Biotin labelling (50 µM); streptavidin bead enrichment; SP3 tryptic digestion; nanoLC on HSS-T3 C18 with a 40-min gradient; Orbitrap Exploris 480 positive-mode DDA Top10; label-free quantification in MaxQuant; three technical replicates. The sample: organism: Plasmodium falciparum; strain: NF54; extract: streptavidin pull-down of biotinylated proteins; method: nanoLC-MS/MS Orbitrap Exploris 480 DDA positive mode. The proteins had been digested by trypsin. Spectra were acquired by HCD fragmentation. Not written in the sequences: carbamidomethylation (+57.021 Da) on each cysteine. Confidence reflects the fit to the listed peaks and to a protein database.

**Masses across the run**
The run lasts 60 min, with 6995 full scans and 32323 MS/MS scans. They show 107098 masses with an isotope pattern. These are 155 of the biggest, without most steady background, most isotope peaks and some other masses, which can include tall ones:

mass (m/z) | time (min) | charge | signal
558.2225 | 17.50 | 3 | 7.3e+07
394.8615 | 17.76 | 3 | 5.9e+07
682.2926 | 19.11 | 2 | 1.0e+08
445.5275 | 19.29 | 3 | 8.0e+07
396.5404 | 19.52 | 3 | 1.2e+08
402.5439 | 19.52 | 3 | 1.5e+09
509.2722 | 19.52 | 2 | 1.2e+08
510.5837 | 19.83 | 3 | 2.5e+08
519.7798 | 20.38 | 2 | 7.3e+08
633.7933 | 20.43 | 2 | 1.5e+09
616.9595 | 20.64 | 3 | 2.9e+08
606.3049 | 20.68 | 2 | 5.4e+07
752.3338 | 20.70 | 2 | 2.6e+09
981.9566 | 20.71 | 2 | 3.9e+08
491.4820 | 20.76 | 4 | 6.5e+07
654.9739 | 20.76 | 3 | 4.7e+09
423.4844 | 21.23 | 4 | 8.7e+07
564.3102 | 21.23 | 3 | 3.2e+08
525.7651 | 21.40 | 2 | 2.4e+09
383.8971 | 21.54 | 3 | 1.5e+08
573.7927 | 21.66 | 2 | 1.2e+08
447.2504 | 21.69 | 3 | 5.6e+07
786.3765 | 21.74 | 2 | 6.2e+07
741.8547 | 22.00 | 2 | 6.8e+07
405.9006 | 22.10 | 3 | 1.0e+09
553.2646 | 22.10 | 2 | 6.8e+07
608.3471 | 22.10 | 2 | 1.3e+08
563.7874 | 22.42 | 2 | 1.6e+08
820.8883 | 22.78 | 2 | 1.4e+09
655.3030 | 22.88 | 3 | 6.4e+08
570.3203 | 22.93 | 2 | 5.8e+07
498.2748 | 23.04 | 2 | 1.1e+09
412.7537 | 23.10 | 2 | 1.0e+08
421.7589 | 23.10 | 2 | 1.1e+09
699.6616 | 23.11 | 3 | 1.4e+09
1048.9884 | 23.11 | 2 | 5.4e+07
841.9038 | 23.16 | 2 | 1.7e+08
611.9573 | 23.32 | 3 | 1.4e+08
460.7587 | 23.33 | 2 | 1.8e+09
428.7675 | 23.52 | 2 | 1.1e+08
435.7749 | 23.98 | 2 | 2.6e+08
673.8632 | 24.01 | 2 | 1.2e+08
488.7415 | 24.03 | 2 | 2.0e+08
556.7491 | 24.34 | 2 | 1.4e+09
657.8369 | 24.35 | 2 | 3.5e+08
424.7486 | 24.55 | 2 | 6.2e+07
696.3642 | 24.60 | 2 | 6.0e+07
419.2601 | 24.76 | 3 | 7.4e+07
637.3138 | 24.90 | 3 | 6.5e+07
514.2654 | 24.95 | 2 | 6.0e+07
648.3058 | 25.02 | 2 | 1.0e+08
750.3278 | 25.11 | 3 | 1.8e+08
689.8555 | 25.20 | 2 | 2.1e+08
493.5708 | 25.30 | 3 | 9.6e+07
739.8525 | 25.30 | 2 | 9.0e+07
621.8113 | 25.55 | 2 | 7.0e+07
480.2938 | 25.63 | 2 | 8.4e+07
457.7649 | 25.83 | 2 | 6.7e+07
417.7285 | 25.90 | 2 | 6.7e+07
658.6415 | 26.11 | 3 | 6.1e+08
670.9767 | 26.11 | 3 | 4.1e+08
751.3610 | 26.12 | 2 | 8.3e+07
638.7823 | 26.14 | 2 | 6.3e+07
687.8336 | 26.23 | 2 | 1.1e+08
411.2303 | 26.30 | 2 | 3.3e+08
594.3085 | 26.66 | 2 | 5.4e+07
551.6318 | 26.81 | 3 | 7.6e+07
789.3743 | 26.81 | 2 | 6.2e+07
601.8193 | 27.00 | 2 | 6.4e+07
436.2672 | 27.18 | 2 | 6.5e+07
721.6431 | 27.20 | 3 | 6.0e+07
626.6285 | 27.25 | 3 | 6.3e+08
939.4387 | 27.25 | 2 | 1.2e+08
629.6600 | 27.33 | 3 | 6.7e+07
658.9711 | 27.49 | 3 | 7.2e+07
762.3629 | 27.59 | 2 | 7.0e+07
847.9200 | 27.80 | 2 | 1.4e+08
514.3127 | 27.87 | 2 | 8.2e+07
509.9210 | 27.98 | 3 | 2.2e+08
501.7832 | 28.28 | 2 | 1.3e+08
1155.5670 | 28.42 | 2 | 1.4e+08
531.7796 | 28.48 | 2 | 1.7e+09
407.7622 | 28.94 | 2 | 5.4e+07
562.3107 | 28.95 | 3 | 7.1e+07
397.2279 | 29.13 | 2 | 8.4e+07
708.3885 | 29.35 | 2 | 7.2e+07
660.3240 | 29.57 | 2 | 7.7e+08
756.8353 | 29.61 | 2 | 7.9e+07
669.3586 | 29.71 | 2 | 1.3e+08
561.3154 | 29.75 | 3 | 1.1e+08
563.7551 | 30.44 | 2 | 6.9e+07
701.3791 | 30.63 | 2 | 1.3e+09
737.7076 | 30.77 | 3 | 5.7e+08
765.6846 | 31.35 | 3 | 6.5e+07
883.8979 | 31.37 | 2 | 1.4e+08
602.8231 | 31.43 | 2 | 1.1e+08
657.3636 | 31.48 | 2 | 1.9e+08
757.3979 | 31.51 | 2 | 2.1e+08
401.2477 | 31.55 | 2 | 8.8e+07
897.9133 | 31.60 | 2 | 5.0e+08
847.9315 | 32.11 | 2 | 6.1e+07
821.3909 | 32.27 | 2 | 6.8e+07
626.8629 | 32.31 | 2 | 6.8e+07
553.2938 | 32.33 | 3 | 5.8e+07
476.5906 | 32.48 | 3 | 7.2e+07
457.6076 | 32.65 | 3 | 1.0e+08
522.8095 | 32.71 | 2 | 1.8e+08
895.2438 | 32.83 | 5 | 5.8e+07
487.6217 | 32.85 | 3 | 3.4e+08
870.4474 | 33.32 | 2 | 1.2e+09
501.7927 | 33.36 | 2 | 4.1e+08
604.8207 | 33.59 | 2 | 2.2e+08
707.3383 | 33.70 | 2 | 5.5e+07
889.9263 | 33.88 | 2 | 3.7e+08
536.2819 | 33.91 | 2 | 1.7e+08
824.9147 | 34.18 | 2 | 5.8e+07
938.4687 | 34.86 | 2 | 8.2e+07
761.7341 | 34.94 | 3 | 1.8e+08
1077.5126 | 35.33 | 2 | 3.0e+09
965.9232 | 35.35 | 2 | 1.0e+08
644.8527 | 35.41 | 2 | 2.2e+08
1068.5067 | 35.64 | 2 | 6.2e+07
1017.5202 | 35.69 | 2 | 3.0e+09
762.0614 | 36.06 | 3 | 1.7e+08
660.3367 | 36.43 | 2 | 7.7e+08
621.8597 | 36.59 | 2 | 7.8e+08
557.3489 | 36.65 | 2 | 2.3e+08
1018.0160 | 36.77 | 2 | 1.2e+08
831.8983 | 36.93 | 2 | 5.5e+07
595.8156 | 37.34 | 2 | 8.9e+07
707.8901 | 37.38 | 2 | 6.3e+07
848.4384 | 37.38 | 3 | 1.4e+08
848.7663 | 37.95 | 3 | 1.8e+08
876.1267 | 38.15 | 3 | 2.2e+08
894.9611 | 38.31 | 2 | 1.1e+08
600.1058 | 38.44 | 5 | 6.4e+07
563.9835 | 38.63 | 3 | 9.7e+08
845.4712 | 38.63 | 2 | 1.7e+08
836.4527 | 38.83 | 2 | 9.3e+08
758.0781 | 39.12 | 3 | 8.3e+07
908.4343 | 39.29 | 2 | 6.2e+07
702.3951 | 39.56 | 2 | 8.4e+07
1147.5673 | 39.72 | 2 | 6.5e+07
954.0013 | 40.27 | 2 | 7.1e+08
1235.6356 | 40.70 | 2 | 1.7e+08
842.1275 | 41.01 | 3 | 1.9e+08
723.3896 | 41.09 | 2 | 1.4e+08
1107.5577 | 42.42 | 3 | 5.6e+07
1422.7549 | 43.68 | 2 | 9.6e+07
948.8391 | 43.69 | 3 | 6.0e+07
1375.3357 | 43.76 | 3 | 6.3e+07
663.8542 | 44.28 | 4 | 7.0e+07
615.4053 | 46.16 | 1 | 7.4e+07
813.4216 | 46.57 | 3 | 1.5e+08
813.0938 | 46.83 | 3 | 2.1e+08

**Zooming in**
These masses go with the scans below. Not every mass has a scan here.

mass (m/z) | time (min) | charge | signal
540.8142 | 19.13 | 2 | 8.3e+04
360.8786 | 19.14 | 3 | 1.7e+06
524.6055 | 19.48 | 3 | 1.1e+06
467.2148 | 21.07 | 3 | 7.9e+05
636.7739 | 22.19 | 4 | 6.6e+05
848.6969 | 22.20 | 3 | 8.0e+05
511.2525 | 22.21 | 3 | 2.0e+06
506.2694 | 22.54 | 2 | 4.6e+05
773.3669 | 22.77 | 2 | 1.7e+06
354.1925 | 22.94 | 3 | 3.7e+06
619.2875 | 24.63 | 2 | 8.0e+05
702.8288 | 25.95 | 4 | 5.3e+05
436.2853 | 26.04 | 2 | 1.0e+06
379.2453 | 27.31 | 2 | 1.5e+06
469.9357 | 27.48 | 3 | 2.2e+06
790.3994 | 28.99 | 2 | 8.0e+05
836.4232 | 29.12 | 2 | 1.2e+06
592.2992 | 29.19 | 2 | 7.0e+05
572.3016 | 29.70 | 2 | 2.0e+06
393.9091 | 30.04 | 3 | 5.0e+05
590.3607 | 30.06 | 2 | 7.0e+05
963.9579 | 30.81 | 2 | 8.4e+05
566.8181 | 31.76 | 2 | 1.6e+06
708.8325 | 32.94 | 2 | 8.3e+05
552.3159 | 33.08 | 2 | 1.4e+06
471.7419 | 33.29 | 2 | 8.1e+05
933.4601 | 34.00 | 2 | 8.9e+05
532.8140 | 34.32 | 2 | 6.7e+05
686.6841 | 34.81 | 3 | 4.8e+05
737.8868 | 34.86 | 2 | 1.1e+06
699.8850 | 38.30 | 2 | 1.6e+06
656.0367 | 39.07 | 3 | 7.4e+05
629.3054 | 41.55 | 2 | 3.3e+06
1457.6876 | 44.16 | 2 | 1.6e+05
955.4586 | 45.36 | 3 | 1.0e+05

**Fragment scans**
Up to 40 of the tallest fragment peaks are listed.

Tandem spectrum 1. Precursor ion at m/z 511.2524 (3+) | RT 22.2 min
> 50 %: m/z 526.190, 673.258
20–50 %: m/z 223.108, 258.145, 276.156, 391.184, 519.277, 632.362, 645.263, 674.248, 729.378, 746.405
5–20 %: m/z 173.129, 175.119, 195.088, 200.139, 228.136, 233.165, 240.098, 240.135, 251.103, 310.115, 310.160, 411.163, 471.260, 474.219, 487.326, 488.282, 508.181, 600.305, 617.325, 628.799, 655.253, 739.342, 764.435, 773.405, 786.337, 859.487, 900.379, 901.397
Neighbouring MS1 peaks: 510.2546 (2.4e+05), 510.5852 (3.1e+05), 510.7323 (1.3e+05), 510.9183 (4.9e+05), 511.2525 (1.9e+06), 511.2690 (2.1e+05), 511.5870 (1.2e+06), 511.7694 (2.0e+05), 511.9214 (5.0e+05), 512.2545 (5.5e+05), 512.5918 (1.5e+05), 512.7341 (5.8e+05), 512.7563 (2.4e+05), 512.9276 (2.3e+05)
Possible identities:
- HGDTDFINLKDEK (confidence 99%)
Peak identities:
mz,ion
195.088,b2
200.139,int. IN-CO
228.136,int. IN
258.145,y2-H2O
276.156,y2
310.115,b3
391.184,y3
411.163,b4
471.260,int. NLKD
508.181,b5-H2O
519.277,y4
526.190,b5
628.799,b11^2
632.362,y5
645.263,a6
655.253,b6-H2O
673.258,b6
729.378,y6-NH3
746.405,y6
786.337,b7
859.487,y7
900.379,b8

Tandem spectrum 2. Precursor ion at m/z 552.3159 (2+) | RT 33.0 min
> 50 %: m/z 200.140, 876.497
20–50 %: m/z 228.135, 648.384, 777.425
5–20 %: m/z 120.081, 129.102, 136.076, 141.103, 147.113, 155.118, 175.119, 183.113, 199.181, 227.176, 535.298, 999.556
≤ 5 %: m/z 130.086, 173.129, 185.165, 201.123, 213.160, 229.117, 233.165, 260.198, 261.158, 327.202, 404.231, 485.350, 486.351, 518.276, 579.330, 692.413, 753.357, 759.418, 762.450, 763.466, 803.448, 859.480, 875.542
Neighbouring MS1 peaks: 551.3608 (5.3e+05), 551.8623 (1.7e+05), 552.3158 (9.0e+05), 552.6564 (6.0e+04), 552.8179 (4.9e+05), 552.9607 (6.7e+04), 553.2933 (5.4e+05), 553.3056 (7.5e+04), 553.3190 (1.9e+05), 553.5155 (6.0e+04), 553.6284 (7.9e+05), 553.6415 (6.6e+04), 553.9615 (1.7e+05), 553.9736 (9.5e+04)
Possible identities:
- NIVELNFVR (confidence 99%)
Peak identities:
mz,ion
120.081,F immonium
175.119,y1
185.165,int. IV-CO
200.140,a2
201.123,int. VE-CO
213.160,int. IV
228.135,b2
229.117,int. VE
327.202,b3
404.231,y3-NH3
518.276,y4-NH3
535.298,y4
648.384,y5
759.418,y6-H2O
777.425,y6
876.497,y7

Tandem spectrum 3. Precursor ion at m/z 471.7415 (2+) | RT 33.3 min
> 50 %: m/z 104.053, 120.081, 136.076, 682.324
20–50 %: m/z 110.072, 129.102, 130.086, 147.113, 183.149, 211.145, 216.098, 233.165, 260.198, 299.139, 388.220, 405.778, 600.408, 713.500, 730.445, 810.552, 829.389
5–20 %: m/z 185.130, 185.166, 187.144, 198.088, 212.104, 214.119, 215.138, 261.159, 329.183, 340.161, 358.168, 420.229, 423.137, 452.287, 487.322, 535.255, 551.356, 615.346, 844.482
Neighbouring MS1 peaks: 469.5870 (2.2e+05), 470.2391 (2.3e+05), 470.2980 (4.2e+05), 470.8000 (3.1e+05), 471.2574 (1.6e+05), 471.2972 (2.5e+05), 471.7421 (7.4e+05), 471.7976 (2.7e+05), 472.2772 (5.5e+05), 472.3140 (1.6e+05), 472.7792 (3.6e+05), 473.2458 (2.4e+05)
Possible identities:
- LFFDCLK (confidence 99%)
Peak identities:
mz,ion
120.081,F immonium
129.102,y1-H2O
130.086,y1-NH3
147.113,y1
233.165,a2
260.198,y2
261.159,b2
420.229,y3
423.137,int. FDC
535.255,y4
682.324,y5
829.389,y6

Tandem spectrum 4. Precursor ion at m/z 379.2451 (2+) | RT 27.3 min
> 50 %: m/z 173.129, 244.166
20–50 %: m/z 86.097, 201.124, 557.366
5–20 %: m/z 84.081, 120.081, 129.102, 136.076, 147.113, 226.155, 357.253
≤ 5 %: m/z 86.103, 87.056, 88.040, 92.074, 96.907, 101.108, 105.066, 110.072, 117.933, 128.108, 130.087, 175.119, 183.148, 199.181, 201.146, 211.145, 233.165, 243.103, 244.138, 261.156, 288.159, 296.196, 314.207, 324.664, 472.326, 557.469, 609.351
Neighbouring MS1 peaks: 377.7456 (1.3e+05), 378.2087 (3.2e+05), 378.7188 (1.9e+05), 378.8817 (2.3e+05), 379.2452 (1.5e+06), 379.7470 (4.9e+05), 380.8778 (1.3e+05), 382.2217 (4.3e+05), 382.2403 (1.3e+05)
Possible identities:
- SISILPK (confidence 90%)
Peak identities:
mz,ion
84.081,K-NH3 immonium
86.097,L/I immonium
101.108,K immonium
129.102,y1-H2O
130.087,y1-NH3
147.113,y1
173.129,a2
183.148,int. LP-CO
201.124,b2
211.145,int. LP
226.155,y2-H2O
244.166,y2
288.159,b3
296.196,int. ISI-H2O
314.207,int. ISI
357.253,y3
557.366,y5

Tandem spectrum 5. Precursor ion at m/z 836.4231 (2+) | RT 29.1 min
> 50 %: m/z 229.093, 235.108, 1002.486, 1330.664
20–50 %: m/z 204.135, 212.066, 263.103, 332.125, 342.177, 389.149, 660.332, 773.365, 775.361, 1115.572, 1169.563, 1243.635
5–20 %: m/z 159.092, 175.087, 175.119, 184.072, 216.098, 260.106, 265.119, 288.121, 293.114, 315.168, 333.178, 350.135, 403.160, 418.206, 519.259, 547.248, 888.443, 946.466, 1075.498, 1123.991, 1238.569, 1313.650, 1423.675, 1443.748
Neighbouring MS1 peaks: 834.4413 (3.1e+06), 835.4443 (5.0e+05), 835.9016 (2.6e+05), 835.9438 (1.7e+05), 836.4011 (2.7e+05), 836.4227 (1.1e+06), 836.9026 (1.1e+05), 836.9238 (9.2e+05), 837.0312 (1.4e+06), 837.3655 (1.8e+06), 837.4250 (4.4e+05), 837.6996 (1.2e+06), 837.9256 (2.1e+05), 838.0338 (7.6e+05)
Possible identities:
- NNISQLNIDLENER (confidence 99%)
Peak identities:
mz,ion
175.119,y1
212.066,b2-NH3
216.098,int. SQ
229.093,b2
315.168,int. NIS
342.177,b3
418.206,y3
547.248,y4
660.332,y5
775.361,y6
888.443,y7
1002.486,y8
1115.572,y9
1243.635,y10
1330.664,y11
1443.748,y12
Looks chimeric with: DFSAEYEEDGKYEGLQEWEGK/3 at m/z 837.03, with y2 204.135, b2 263.103, y3 333.178, b3 350.135, y4 519.259, y8 946.466, y10 1238.569

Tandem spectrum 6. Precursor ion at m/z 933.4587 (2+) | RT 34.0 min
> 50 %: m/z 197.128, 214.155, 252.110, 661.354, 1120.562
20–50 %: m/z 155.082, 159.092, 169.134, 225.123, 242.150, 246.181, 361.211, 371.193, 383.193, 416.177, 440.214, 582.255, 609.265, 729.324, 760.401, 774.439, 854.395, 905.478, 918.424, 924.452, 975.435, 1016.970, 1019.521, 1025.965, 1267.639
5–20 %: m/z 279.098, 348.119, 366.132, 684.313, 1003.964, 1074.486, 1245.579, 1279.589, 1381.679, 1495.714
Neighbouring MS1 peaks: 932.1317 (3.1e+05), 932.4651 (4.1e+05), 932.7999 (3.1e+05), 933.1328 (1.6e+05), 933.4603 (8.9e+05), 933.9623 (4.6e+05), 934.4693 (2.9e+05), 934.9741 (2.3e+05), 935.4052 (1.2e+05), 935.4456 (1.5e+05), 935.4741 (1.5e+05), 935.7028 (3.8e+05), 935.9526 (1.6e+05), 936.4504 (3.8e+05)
Possible identities:
- QLENNFTNMISNVDVK (confidence 99%)
Peak identities:
mz,ion
214.155,a2
225.123,b2-NH3
242.150,b2
246.181,y2
361.211,y3
371.193,b3
416.177,int. SNVD
582.255,b5-NH3
661.354,y6
729.324,b6-NH3
774.439,y7
905.478,y8
924.452,precursor-H2O^2
1019.521,y9
1120.562,y10
1267.639,y11
1381.679,y12
1495.714,y13

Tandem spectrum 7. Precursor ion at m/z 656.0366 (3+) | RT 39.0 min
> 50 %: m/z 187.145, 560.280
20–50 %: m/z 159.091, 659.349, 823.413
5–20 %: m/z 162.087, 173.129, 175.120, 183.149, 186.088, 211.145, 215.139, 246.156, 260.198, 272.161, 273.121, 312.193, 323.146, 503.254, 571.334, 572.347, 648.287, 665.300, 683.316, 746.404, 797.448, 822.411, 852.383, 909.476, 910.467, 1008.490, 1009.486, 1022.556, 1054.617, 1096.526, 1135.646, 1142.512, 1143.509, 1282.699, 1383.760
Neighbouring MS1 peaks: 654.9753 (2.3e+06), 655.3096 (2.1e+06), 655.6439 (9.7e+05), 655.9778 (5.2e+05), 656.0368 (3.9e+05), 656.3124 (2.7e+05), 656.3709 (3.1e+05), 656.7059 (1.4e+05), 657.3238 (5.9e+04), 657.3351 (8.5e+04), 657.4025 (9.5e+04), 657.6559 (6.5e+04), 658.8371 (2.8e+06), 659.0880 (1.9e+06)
Possible identities:
- TLGTPITFLIYNEDIKK (confidence 98%)
Peak identities:
mz,ion
187.145,a2
215.139,b2
272.161,b3
312.193,int. TPI
572.347,int. PITFL
746.404,y6
797.448,y13^2
909.476,y7
1022.556,y8
1135.646,y9
1282.699,y10
1383.760,y11
Looks chimeric with: NAHSATTWSGQYVGGAEAR/3 at m/z 654.98, with y1 175.120, b2 186.088, y2 246.156, b3 323.146, y6 560.280, y7 659.349, b7 683.316, y8 822.411

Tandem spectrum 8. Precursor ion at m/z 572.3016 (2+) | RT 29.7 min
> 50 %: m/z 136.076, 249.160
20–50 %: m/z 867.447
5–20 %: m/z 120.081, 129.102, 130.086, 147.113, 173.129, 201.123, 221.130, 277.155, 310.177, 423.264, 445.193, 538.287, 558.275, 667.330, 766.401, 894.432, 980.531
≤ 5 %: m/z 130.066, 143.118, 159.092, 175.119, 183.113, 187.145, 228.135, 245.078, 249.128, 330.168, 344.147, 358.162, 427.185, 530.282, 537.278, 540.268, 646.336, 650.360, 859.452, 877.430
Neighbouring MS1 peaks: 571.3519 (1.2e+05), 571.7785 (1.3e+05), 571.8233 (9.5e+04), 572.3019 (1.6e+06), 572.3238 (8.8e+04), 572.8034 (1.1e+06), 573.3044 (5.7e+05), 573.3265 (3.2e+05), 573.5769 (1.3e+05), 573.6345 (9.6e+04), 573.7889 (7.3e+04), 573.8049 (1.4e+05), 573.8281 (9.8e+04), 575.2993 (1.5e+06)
Possible identities:
- YLTVEDIYK (confidence 99%)
Peak identities:
mz,ion
129.102,y1-H2O
130.086,y1-NH3
136.076,Y immonium
147.113,y1
173.129,int. TV-CO
183.113,int. TV-H2O
201.123,int. TV
245.078,int. ED
249.160,a2
277.155,b2
310.177,y2
330.168,int. TVE
344.147,int. VED
358.162,int. EDI
423.264,y3
445.193,int. TVED
538.287,y4
667.330,y5
766.401,y6
867.447,y7
980.531,y8

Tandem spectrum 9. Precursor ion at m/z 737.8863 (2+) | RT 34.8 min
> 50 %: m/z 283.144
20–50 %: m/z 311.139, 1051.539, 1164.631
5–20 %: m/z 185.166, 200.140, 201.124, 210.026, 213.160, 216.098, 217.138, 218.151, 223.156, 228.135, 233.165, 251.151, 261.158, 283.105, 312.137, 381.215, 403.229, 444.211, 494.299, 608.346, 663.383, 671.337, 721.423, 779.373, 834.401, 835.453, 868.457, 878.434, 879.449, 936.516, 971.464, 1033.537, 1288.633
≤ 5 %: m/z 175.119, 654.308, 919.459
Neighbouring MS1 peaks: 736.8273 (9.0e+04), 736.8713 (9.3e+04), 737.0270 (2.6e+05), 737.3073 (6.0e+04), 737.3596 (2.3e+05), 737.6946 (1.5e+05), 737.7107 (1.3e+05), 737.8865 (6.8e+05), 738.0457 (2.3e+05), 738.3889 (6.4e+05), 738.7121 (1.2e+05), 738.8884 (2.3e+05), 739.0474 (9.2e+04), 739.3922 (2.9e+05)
Possible identities:
- YFLDTNLNIYAK (confidence 99%)
Peak identities:
mz,ion
200.140,y2-H2O
201.124,y2-NH3
216.098,int. TN
218.151,y2
228.135,int. NL
233.165,int. FL-CO
261.158,int. FL
283.144,a2
311.139,b2
381.215,y3
444.211,int. LDTN
494.299,y4
608.346,y5
721.423,y6
835.453,y7
936.516,y8
1033.537,y9-H2O
1051.539,y9
1164.631,y10

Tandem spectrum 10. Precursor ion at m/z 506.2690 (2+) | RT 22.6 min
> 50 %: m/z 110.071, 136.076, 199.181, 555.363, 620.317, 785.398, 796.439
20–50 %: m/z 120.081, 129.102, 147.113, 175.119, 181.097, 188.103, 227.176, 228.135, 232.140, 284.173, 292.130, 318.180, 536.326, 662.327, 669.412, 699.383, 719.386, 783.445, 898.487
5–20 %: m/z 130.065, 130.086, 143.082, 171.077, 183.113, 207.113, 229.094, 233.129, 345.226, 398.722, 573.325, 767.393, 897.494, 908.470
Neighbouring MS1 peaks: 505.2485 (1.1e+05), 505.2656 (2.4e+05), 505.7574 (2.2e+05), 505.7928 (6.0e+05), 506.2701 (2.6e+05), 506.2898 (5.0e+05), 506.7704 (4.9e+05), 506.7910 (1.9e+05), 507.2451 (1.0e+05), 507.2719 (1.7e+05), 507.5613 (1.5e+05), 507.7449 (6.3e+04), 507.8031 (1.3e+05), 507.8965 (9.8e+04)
Possible identities:
- NTPYVYVR (confidence 99%)
Peak identities:
mz,ion
136.076,Y immonium
175.119,y1
188.103,a2
398.722,y6^2
536.326,y4
699.383,y5
796.439,y6
897.494,y7

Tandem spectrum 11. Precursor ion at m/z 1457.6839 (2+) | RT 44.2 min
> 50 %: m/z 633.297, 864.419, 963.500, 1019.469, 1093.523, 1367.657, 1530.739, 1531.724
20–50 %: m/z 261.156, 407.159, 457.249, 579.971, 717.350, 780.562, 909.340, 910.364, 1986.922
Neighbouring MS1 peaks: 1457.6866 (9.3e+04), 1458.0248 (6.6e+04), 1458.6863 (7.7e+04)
Possible identities:
- EVYEENYTELLYFQEVFNNDINK isolated at M+1 (confidence 90%)
Peak identities:
mz,ion
261.156,y2
407.159,int. ENY
717.350,y6
864.419,y7
910.364,b7-NH3
963.500,y8
1367.657,y11
1530.739,y12

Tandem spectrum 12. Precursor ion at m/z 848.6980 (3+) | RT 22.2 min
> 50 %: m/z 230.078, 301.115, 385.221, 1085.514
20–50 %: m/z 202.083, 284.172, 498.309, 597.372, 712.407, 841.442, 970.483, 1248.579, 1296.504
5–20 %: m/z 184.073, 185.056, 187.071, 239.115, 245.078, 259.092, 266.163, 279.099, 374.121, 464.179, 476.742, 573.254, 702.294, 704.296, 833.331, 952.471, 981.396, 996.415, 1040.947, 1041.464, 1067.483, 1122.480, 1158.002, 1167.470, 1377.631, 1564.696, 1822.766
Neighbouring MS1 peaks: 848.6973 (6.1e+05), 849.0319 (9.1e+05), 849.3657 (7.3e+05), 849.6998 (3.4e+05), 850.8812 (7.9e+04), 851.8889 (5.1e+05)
Possible identities:
- NDAYMKEEGEEYDEEDVITHK (confidence 99%)
Peak identities:
mz,ion
187.071,int. DA
202.083,a2
230.078,b2
239.115,int. TH
245.078,int. DE
259.092,int. EE
266.163,y2-H2O
279.099,int. YD
284.172,y2
301.115,b3
374.121,int. DEE
385.221,y3
464.179,b4
476.742,y8-H2O^2
498.309,y4
597.372,y5
712.407,y6
841.442,y7
952.471,y8-H2O
970.483,y8
981.396,b8
1040.947,y17^2
1067.483,y9-H2O
1085.514,y9
1122.480,y18^2
1158.002,y19^2
1167.470,b10
1248.579,y10
1296.504,b11
1377.631,y11

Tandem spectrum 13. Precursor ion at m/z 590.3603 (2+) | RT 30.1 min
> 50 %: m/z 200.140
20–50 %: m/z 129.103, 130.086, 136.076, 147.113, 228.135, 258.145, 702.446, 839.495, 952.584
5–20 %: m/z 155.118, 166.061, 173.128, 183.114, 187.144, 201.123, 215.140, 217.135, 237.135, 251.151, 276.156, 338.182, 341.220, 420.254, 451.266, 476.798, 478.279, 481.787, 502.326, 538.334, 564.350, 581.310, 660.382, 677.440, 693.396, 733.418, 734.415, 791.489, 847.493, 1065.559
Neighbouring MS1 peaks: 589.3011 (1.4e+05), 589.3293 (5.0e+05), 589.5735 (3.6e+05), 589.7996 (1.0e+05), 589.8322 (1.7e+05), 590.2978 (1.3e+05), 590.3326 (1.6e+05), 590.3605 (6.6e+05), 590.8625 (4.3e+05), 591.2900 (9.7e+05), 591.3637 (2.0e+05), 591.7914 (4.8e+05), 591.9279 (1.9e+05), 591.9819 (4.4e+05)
Possible identities:
- NIIHSILLEK (confidence 99%)
Peak identities:
mz,ion
129.103,y1-H2O
130.086,y1-NH3
147.113,y1
173.128,int. SI-CO
183.114,int. SI-H2O
200.140,a2
201.123,int. SI
228.135,b2
251.151,int. IH
258.145,y2-H2O
276.156,y2
338.182,int. IHS
341.220,b3
420.254,y7^2
451.266,int. IIHS
476.798,y8^2
478.279,b4
502.326,y4
660.382,b6-H2O
702.446,y6
791.489,b7
839.495,y7
952.584,y8

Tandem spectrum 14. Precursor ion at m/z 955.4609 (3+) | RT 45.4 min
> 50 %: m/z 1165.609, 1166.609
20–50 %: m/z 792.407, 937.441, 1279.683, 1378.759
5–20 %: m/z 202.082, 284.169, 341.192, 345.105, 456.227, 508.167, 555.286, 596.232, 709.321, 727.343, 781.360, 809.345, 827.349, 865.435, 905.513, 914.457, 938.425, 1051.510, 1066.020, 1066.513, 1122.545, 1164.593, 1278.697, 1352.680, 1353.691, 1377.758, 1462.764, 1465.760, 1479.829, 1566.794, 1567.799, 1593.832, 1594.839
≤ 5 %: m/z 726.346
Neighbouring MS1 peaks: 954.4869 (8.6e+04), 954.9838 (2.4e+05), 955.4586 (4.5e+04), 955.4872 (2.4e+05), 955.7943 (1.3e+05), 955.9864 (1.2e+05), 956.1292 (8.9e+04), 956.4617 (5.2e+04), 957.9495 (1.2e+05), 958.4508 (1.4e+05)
Possible identities:
- DDNYLLSAGADYTISTLHINSFMFR (confidence 90%)
Peak identities:
mz,ion
345.105,b3
508.167,b4
865.435,y14^2
914.457,y7
1051.510,y8
1066.020,y19^2
1066.513,y19^2 iso1
1122.545,y20^2
1164.593,y9
1352.680,y11
1353.691,y11 iso1
1465.760,y12
1566.794,y13
1567.799,y13 iso1
Looks chimeric with: NSNNTVLPYLPMLFER/2 at m/z 954.49, with b2 202.082, y6 792.407, y9 1165.609, y10 1278.697, y11 1377.758

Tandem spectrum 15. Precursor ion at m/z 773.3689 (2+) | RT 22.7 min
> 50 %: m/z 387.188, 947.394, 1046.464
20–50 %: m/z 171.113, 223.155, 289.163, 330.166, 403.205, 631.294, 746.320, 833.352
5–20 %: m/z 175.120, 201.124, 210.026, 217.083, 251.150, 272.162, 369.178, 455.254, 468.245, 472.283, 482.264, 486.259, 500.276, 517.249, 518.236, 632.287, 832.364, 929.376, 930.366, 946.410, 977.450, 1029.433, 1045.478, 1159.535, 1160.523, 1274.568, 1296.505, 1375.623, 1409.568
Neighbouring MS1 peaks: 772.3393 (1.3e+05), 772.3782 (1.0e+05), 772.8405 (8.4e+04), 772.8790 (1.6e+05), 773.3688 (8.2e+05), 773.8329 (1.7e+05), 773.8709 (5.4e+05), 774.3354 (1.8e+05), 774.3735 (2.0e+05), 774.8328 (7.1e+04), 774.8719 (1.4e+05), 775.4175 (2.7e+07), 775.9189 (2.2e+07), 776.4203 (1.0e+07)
Possible identities:
- GITDIVNSN[Deamidated]NNNNR (confidence 75%)
- GITDIVNSNN[Deamidated]NNNR (confidence 10%)
- GITDIVNSNNN[Deamidated]NNR (confidence 10%)
Peak identities, taking the likeliest candidate:
mz,ion
171.113,b2
175.120,y1
217.083,int. TD
272.162,b3
289.163,y2
330.166,int. ITD
369.178,b4-H2O
387.188,b4
403.205,y3
482.264,b5-H2O
500.276,b5
517.249,y4
631.294,y5
746.320,y6
833.352,y7
929.376,y8-H2O
930.366,y8-NH3
947.394,y8
1029.433,y9-NH3
1046.464,y9
1274.568,y11
1375.623,y12

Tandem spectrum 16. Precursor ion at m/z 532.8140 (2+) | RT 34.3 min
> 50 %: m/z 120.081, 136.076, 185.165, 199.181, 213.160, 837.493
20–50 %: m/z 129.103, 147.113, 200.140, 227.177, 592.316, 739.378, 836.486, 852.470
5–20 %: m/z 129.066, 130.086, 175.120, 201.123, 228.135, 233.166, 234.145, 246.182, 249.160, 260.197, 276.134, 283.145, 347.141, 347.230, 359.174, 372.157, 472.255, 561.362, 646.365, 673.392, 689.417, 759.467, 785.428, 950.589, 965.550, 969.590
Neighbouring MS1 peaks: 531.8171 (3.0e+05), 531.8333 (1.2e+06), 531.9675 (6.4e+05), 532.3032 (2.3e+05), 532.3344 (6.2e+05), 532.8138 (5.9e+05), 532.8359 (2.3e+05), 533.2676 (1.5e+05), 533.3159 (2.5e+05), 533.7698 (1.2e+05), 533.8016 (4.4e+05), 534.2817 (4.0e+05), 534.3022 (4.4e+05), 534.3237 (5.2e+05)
Possible identities:
- VLIFSQMVK (confidence 99%)
Peak identities:
mz,ion
120.081,F immonium
129.103,y1-H2O
130.086,y1-NH3
147.113,y1
185.165,a2
213.160,b2
246.182,y2
347.141,int. SQM
359.174,int. QMV
592.316,y5
739.378,y6
852.470,y7
965.550,y8
Looks chimeric with: LIFQTIISK/2 at m/z 531.83, with b2 227.177, y2 234.145, y3 347.230, y5 561.362, y6 689.417, y7 836.486

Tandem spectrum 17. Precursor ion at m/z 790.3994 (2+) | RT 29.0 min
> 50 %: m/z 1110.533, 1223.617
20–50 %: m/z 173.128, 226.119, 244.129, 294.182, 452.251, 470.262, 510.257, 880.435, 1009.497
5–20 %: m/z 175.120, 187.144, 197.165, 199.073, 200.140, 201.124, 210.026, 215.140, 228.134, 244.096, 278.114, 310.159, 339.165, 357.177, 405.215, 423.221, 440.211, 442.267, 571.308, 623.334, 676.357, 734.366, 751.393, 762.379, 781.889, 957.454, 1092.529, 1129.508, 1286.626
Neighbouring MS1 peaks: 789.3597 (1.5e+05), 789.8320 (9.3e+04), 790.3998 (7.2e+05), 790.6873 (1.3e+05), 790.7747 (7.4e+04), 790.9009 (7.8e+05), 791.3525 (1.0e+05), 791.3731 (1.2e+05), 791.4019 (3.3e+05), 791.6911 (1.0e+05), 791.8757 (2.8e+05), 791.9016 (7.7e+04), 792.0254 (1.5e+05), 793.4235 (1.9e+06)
Possible identities:
- [Acetyl]-ADKLTEEQISEFK (confidence 99%)
Peak identities:
mz,ion
173.128,int. IS-CO
187.144,int. LT-CO
201.124,int. IS
215.140,int. LT
244.129,int. DK
294.182,y2
339.165,b3-H2O
357.177,b3
405.215,y3-H2O
423.221,y3
442.267,a4
452.251,b4-H2O
470.262,b4
510.257,y4
571.308,b5
623.334,y5
676.357,y11^2
734.366,y6-NH3
751.393,y6
781.889,precursor-NH3^2
880.435,y7
957.454,b8
1009.497,y8
1092.529,y9-H2O
1110.533,y9
1223.617,y10
1286.626,b11

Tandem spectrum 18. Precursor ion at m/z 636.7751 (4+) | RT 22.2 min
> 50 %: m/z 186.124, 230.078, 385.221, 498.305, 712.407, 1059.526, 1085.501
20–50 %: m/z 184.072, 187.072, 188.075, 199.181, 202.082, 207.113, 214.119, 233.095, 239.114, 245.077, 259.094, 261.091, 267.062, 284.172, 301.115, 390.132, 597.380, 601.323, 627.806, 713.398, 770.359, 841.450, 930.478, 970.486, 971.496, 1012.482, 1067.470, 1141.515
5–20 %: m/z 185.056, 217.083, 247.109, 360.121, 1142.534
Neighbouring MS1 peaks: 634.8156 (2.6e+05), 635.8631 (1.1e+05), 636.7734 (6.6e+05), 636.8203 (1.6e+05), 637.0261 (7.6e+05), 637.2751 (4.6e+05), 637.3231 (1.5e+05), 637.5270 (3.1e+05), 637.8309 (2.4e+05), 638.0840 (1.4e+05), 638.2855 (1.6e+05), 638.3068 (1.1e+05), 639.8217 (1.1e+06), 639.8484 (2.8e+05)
Same neutral mass as scan 12, in a different charge state and at about the same time. Recurring here: scan 12's y2, y3, y4, y5, y6, y7, y8 and y9.
Possible identities:
- NDAYMKEEGEEYDEEDVITHK (confidence 99%)
Peak identities:
mz,ion
187.072,int. DA
202.082,a2
217.083,int. DE-CO
230.078,b2
239.114,int. TH
245.077,int. DE
259.094,int. EE
284.172,y2
301.115,b3
385.221,y3
498.305,y4
597.380,y5
712.407,y6
841.450,y7
970.486,y8
971.496,y8 iso1
1085.501,y9

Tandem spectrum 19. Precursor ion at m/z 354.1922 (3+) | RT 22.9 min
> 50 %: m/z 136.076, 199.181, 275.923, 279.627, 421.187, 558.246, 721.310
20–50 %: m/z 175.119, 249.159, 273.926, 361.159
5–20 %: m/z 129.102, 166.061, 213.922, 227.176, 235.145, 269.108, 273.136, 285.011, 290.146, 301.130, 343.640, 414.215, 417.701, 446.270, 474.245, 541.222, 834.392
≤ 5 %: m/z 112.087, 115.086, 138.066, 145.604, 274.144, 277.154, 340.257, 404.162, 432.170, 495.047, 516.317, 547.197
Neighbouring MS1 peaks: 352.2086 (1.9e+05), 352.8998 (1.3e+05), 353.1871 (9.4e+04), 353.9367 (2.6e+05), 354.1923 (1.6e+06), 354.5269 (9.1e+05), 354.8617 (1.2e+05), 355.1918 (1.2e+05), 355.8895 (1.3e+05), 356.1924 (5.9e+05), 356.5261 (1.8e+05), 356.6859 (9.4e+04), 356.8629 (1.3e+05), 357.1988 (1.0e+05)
Possible identities:
- IIIYHMDR (confidence 99%)
Peak identities:
mz,ion
112.087,R-NH3 immonium
136.076,Y immonium
175.119,y1
199.181,a2
227.176,b2
249.159,int. IY-CO
269.108,int. HM
273.136,int. YH-CO
277.154,int. IY
279.627,y4^2
290.146,y2
301.130,int. YH
340.257,b3
361.159,y5^2
404.162,y3-NH3
414.215,int. IYH
417.701,y6^2
421.187,y3
432.170,int. YHM
474.245,y7^2
541.222,y4-NH3
547.197,int. YHMD
558.246,y4
721.310,y5
834.392,y6

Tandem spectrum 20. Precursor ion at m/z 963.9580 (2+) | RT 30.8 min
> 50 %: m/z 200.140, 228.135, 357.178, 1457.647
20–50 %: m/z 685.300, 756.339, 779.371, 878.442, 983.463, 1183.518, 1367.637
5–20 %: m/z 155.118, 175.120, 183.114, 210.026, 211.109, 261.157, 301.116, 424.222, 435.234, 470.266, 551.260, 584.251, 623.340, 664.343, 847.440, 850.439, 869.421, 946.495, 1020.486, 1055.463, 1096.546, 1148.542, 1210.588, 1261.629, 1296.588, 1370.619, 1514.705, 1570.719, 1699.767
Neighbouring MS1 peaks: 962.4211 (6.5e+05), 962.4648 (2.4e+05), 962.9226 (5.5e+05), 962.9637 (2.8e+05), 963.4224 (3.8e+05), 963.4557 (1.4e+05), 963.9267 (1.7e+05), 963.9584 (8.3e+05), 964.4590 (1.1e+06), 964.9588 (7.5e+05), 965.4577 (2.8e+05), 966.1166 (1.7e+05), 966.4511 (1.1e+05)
Possible identities:
- NIEISCNLNLATCYNK (confidence 99%)
Peak identities:
mz,ion
200.140,a2
211.109,b2-NH3
228.135,b2
261.157,y2
357.178,b3
424.222,y3
470.266,b4
584.251,y4
685.300,y5
756.339,y6
869.421,y7
983.463,y8
1096.546,y9
1210.588,y10
1370.619,y11
1457.647,y12
1570.719,y13
1699.767,y14

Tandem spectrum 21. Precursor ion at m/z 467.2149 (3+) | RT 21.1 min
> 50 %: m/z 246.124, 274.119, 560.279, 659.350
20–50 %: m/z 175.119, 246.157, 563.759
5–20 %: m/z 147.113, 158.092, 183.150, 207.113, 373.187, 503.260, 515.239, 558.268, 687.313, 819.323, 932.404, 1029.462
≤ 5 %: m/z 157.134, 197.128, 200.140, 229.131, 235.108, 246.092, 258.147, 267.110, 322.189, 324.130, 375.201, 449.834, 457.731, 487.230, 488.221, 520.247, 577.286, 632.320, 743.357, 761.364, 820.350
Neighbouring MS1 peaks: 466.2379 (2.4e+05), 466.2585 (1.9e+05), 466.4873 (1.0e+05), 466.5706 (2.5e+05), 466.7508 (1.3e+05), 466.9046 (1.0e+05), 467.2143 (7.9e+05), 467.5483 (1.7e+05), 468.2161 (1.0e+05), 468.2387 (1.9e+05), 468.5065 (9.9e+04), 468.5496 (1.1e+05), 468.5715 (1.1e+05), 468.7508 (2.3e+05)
Possible identities:
- ICPPICSHMER (confidence 99%)
Peak identities:
mz,ion
158.092,y1-NH3
175.119,y1
246.124,a2
274.119,b2
515.239,y8^2
563.759,y9^2
819.323,y6
932.404,y7
1029.462,y8

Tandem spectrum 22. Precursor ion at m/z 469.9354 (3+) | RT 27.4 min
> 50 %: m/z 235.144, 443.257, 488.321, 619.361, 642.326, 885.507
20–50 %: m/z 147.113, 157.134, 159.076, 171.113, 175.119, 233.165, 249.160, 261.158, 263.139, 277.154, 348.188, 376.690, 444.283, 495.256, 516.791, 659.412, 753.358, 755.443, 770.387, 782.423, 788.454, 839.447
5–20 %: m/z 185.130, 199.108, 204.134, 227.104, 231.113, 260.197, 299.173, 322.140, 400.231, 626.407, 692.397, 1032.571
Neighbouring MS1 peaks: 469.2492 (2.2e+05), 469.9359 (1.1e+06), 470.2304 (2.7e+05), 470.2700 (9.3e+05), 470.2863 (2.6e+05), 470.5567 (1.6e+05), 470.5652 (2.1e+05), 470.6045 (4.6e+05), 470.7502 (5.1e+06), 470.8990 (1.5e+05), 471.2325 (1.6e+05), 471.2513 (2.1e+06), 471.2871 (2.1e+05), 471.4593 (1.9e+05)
Possible identities:
- VYIFPESKPSLK (confidence 99%)
Peak identities:
mz,ion
147.113,y1
235.144,a2
260.197,y2
263.139,b2
443.257,y8^2
444.283,y4
516.791,y9^2
659.412,y6
788.454,y7
885.507,y8
1032.571,y9

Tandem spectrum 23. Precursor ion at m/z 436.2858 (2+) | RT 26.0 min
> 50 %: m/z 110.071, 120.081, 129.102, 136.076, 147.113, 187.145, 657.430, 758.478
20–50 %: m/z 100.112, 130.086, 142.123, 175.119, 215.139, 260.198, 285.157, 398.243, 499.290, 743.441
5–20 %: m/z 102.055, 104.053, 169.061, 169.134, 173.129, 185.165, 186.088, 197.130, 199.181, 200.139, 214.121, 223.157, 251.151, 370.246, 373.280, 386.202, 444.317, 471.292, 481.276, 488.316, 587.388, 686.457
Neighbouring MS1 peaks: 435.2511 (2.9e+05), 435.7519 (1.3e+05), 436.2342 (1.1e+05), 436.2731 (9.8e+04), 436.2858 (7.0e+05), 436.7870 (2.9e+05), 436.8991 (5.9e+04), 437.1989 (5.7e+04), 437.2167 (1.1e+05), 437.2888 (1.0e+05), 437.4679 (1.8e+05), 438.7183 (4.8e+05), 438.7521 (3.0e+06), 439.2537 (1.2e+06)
Possible identities:
- ITGGVALIK (confidence 99%)
Peak identities:
mz,ion
129.102,y1-H2O
130.086,y1-NH3
147.113,y1
187.145,a2
197.130,b2-H2O
214.121,int. GGV
215.139,b2
260.198,y2
285.157,int. GGVA
373.280,y3
444.317,y4
471.292,a6
481.276,b6-H2O
499.290,b6
657.430,y7
758.478,y8

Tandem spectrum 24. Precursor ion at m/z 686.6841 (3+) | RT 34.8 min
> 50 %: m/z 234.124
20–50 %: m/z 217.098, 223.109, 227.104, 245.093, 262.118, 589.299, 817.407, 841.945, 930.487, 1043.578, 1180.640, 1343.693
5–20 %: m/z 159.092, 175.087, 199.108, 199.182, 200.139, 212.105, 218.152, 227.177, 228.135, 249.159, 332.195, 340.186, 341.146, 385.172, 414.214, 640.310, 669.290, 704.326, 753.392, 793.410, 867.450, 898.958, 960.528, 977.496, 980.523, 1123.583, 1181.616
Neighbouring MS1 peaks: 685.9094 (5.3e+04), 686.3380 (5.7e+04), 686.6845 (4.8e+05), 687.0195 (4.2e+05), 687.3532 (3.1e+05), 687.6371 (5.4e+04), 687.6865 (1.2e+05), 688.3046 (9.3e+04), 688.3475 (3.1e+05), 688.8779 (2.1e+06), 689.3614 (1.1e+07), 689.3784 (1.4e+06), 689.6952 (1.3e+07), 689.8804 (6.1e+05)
Possible identities:
- NFNPEIYHLLLDQENAK (confidence 99%)
Peak identities:
mz,ion
199.108,int. PE-CO
199.182,int. LL-CO
200.139,y2-H2O
212.105,int. NP
218.152,y2
227.104,int. PE
227.177,int. LL
234.124,a2
245.093,b2-NH3
262.118,b2
332.195,y3
340.186,int. PEI
341.146,int. NPE
414.214,int. IYH
589.299,y5
640.310,int. PEIYH
704.326,y6
753.392,int. PEIYHL
793.410,y13^2
817.407,y7
841.945,y14^2
898.958,y15^2
930.487,y8
1043.578,y9
1180.640,y10
1343.693,y11

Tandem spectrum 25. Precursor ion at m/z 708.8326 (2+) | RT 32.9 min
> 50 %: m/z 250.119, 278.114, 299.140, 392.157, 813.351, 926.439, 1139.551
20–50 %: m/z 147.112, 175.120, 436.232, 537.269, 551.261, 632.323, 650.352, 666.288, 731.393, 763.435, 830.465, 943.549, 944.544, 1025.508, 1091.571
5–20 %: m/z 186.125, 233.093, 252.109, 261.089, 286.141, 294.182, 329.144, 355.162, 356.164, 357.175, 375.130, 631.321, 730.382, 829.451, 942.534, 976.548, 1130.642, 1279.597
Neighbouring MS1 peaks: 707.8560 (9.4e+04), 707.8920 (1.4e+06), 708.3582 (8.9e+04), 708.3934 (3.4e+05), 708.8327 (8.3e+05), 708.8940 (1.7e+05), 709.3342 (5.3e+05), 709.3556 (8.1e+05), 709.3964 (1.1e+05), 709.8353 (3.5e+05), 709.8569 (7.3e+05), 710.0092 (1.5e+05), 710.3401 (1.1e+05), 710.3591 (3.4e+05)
Possible identities:
- NYNVLFDDNFR (confidence 99%)
Peak identities:
mz,ion
175.120,y1
250.119,a2
261.089,b2-NH3
278.114,b2
375.130,b3-NH3
392.157,b3
436.232,y3
551.261,y4
666.288,y5
813.351,y6
926.439,y7
1025.508,y8
1139.551,y9
Looks chimeric with: DGISVIVVGGDINR/2 at m/z 707.39, with b3 286.141, y6 631.321, y7 730.382, y8 829.451, y9 942.534

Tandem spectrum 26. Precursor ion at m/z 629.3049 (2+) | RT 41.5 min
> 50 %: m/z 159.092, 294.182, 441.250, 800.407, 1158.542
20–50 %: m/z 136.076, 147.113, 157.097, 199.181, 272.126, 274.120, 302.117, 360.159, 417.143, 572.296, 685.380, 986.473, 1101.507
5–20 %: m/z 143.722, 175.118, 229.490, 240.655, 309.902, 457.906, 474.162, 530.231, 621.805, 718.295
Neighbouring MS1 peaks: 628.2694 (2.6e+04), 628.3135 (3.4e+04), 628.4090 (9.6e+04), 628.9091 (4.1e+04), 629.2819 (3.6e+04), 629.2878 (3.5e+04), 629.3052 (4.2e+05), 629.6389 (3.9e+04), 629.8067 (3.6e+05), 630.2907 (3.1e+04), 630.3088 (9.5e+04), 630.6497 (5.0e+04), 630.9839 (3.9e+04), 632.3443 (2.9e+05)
Possible identities:
- VGDWDLMFFK (confidence 99%)
Peak identities:
mz,ion
147.113,y1
157.097,b2
159.092,W immonium
272.126,b3
274.120,int. DW-CO
294.182,y2
302.117,int. DW
360.159,int. DLM
417.143,int. DWD
441.250,y3
474.162,int. GDWD
572.296,y4
685.380,y5
800.407,y6
986.473,y7
1101.507,y8
1158.542,y9

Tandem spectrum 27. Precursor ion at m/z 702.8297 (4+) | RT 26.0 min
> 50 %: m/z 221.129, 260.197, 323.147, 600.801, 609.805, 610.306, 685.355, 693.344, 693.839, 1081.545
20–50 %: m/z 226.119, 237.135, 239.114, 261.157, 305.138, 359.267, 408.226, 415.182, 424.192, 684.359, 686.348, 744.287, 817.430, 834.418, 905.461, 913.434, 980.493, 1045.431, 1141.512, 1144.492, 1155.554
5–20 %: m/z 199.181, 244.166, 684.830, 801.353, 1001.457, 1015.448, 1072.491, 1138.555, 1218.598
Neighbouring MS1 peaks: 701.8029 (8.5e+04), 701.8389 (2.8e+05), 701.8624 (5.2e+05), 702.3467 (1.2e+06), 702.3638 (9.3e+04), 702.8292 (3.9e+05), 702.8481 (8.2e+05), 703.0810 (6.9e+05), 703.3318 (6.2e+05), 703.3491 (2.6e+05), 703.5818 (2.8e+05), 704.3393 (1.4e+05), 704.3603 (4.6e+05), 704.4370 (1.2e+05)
Possible identities:
- YNHVDDIDNNNLKDPQNDYIFNK (confidence 90%)
Peak identities:
mz,ion
261.157,y2
408.226,y3
684.359,y5
744.287,b6
913.434,y7
1138.555,y9
1144.492,b19^2
Looks chimeric with: NAHTYDVEDVLK/2 at m/z 702.35, with y2 260.197, b3 323.147, b4 424.192, b7 801.353, y7 817.430, y8 980.493, y10 1218.598

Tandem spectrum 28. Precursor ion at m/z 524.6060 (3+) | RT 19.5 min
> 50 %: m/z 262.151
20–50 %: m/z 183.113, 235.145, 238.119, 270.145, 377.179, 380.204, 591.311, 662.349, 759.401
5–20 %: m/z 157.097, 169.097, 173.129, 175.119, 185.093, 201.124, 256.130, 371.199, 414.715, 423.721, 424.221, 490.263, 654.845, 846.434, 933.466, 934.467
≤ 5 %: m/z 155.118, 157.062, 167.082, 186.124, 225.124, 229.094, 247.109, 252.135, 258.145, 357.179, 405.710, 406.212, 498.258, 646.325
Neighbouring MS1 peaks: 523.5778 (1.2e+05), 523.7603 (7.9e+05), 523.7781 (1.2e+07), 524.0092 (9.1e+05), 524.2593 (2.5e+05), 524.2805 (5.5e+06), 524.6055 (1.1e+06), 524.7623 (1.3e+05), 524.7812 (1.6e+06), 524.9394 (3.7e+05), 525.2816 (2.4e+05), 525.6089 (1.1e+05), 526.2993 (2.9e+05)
Possible identities:
- YVNNVDHLNNIQK isolated at M+1 (confidence 40%)
Peak identities:
mz,ion
235.145,a2
258.145,y2-NH3
377.179,b3
646.325,y11-NH3^2
654.845,y11^2

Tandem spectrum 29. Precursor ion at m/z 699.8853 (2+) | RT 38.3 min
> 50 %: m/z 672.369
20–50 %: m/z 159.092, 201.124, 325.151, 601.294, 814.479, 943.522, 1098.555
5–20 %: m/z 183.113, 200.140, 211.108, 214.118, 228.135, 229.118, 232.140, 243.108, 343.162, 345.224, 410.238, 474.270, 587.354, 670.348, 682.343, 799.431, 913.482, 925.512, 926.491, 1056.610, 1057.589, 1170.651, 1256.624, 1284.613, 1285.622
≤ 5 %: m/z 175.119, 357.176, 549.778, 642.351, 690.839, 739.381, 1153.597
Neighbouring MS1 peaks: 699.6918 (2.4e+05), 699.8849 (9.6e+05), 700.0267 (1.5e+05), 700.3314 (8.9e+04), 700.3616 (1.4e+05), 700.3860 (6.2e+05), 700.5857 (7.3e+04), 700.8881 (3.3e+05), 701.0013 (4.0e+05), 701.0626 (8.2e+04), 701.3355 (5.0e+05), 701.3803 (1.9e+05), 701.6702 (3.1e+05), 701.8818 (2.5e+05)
Possible identities:
- EVNIENLIEIGR (confidence 99%)
Peak identities:
mz,ion
175.119,y1
200.140,int. NI-CO
201.124,a2
211.108,b2-H2O
214.118,int. VN
228.135,int. NI
229.118,b2
232.140,y2
325.151,b3-H2O
343.162,b3
345.224,y3
357.176,int. NIE
474.270,y4
587.354,y5
814.479,y7
925.512,b8
926.491,y8-NH3
943.522,y8
1056.610,y9
1170.651,y10

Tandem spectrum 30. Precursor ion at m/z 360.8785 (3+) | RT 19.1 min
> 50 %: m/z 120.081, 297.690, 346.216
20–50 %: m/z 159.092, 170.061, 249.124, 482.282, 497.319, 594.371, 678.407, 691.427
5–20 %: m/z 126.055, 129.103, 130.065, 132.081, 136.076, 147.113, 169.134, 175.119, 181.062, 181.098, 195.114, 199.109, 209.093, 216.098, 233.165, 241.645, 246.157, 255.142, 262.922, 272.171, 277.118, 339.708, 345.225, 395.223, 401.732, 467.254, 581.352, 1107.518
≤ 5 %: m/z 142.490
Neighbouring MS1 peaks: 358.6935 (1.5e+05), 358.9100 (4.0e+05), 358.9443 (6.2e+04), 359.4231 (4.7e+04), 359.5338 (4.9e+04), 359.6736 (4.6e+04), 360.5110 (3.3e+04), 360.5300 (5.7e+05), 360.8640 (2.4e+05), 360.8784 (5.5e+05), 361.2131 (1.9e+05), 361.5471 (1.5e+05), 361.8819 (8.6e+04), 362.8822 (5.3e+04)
Possible identities:
- IFEPPPKPR (confidence 99%)
Peak identities:
mz,ion
120.081,F immonium
175.119,y1
195.114,int. PP
233.165,a2
249.124,int. FE-CO
255.142,y2-NH3
272.171,y2
277.118,int. FE
297.690,y5^2
346.216,y6^2
401.732,y7-H2O^2
497.319,y4
594.371,y5
691.427,y6
Looks chimeric with: WSQPVHVAR/3 at m/z 360.53, with y2 246.157, y3 345.225, y4 482.282, y5 581.352, y6 678.407

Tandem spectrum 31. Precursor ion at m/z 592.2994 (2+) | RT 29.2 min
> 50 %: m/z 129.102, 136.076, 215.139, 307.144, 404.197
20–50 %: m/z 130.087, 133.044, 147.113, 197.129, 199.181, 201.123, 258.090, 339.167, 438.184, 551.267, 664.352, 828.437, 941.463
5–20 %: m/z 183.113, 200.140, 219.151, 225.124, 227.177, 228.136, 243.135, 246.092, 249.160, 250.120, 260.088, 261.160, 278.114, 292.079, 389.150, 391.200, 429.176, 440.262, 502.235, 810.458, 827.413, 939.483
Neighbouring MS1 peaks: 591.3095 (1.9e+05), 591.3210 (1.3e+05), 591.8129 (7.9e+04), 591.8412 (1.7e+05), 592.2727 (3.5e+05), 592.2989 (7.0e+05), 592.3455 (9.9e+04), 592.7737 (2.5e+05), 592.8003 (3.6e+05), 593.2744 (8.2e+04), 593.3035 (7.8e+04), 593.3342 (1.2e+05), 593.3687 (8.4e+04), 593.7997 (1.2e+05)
Possible identities:
- EINYIIMCK (confidence 99%)
Peak identities:
mz,ion
129.102,y1-H2O
130.087,y1-NH3
133.044,C(cam) immonium
136.076,Y immonium
147.113,y1
199.181,int. II-CO
200.140,int. IN-CO
215.139,a2
225.124,b2-H2O
227.177,int. II
228.136,int. IN
243.135,b2
250.120,int. NY-CO
278.114,int. NY
292.079,int. MC
307.144,y2
339.167,b3-H2O
391.200,int. INY
438.184,y3
502.235,b4-H2O
551.267,y4
664.352,y5
827.413,y6
941.463,y7

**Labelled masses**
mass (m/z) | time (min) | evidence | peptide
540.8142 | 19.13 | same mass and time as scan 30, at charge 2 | IFEPPPKPR
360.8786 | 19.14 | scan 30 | IFEPPPKPR
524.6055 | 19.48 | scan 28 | YVNNVDHLNNIQK isolated at M+1 (only a guess)
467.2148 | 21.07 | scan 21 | ICPPICSHMER
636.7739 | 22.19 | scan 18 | NDAYMKEEGEEYDEEDVITHK
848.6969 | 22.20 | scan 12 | NDAYMKEEGEEYDEEDVITHK
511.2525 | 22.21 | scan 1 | HGDTDFINLKDEK
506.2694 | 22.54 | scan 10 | NTPYVYVR
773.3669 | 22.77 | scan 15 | GITDIVNSN[Deamidated]NNNNR (site uncertain)
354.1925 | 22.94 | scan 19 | IIIYHMDR
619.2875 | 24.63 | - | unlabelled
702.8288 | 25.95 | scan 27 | YNHVDDIDNNNLKDPQNDYIFNK
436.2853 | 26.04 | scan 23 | ITGGVALIK
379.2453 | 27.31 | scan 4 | SISILPK
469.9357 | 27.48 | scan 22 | VYIFPESKPSLK
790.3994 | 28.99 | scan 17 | [Acetyl]-ADKLTEEQISEFK
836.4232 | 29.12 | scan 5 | NNISQLNIDLENER
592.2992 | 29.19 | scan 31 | EINYIIMCK
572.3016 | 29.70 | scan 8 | YLTVEDIYK
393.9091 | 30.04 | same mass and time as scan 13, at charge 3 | NIIHSILLEK
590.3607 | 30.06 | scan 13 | NIIHSILLEK
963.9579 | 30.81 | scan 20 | NIEISCNLNLATCYNK
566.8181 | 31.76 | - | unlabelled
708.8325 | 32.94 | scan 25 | NYNVLFDDNFR
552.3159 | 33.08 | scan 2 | NIVELNFVR
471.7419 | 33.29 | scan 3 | LFFDCLK
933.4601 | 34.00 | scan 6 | QLENNFTNMISNVDVK
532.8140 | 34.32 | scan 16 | VLIFSQMVK
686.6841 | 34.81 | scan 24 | NFNPEIYHLLLDQENAK
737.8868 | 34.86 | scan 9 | YFLDTNLNIYAK
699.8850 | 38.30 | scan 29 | EVNIENLIEIGR
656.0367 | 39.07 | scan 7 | TLGTPITFLIYNEDIKK
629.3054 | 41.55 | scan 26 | VGDWDLMFFK
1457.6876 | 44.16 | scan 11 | EVYEENYTELLYFQEVFNNDINK isolated at M+1
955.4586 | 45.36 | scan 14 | DDNYLLSAGADYTISTLHINSFMFR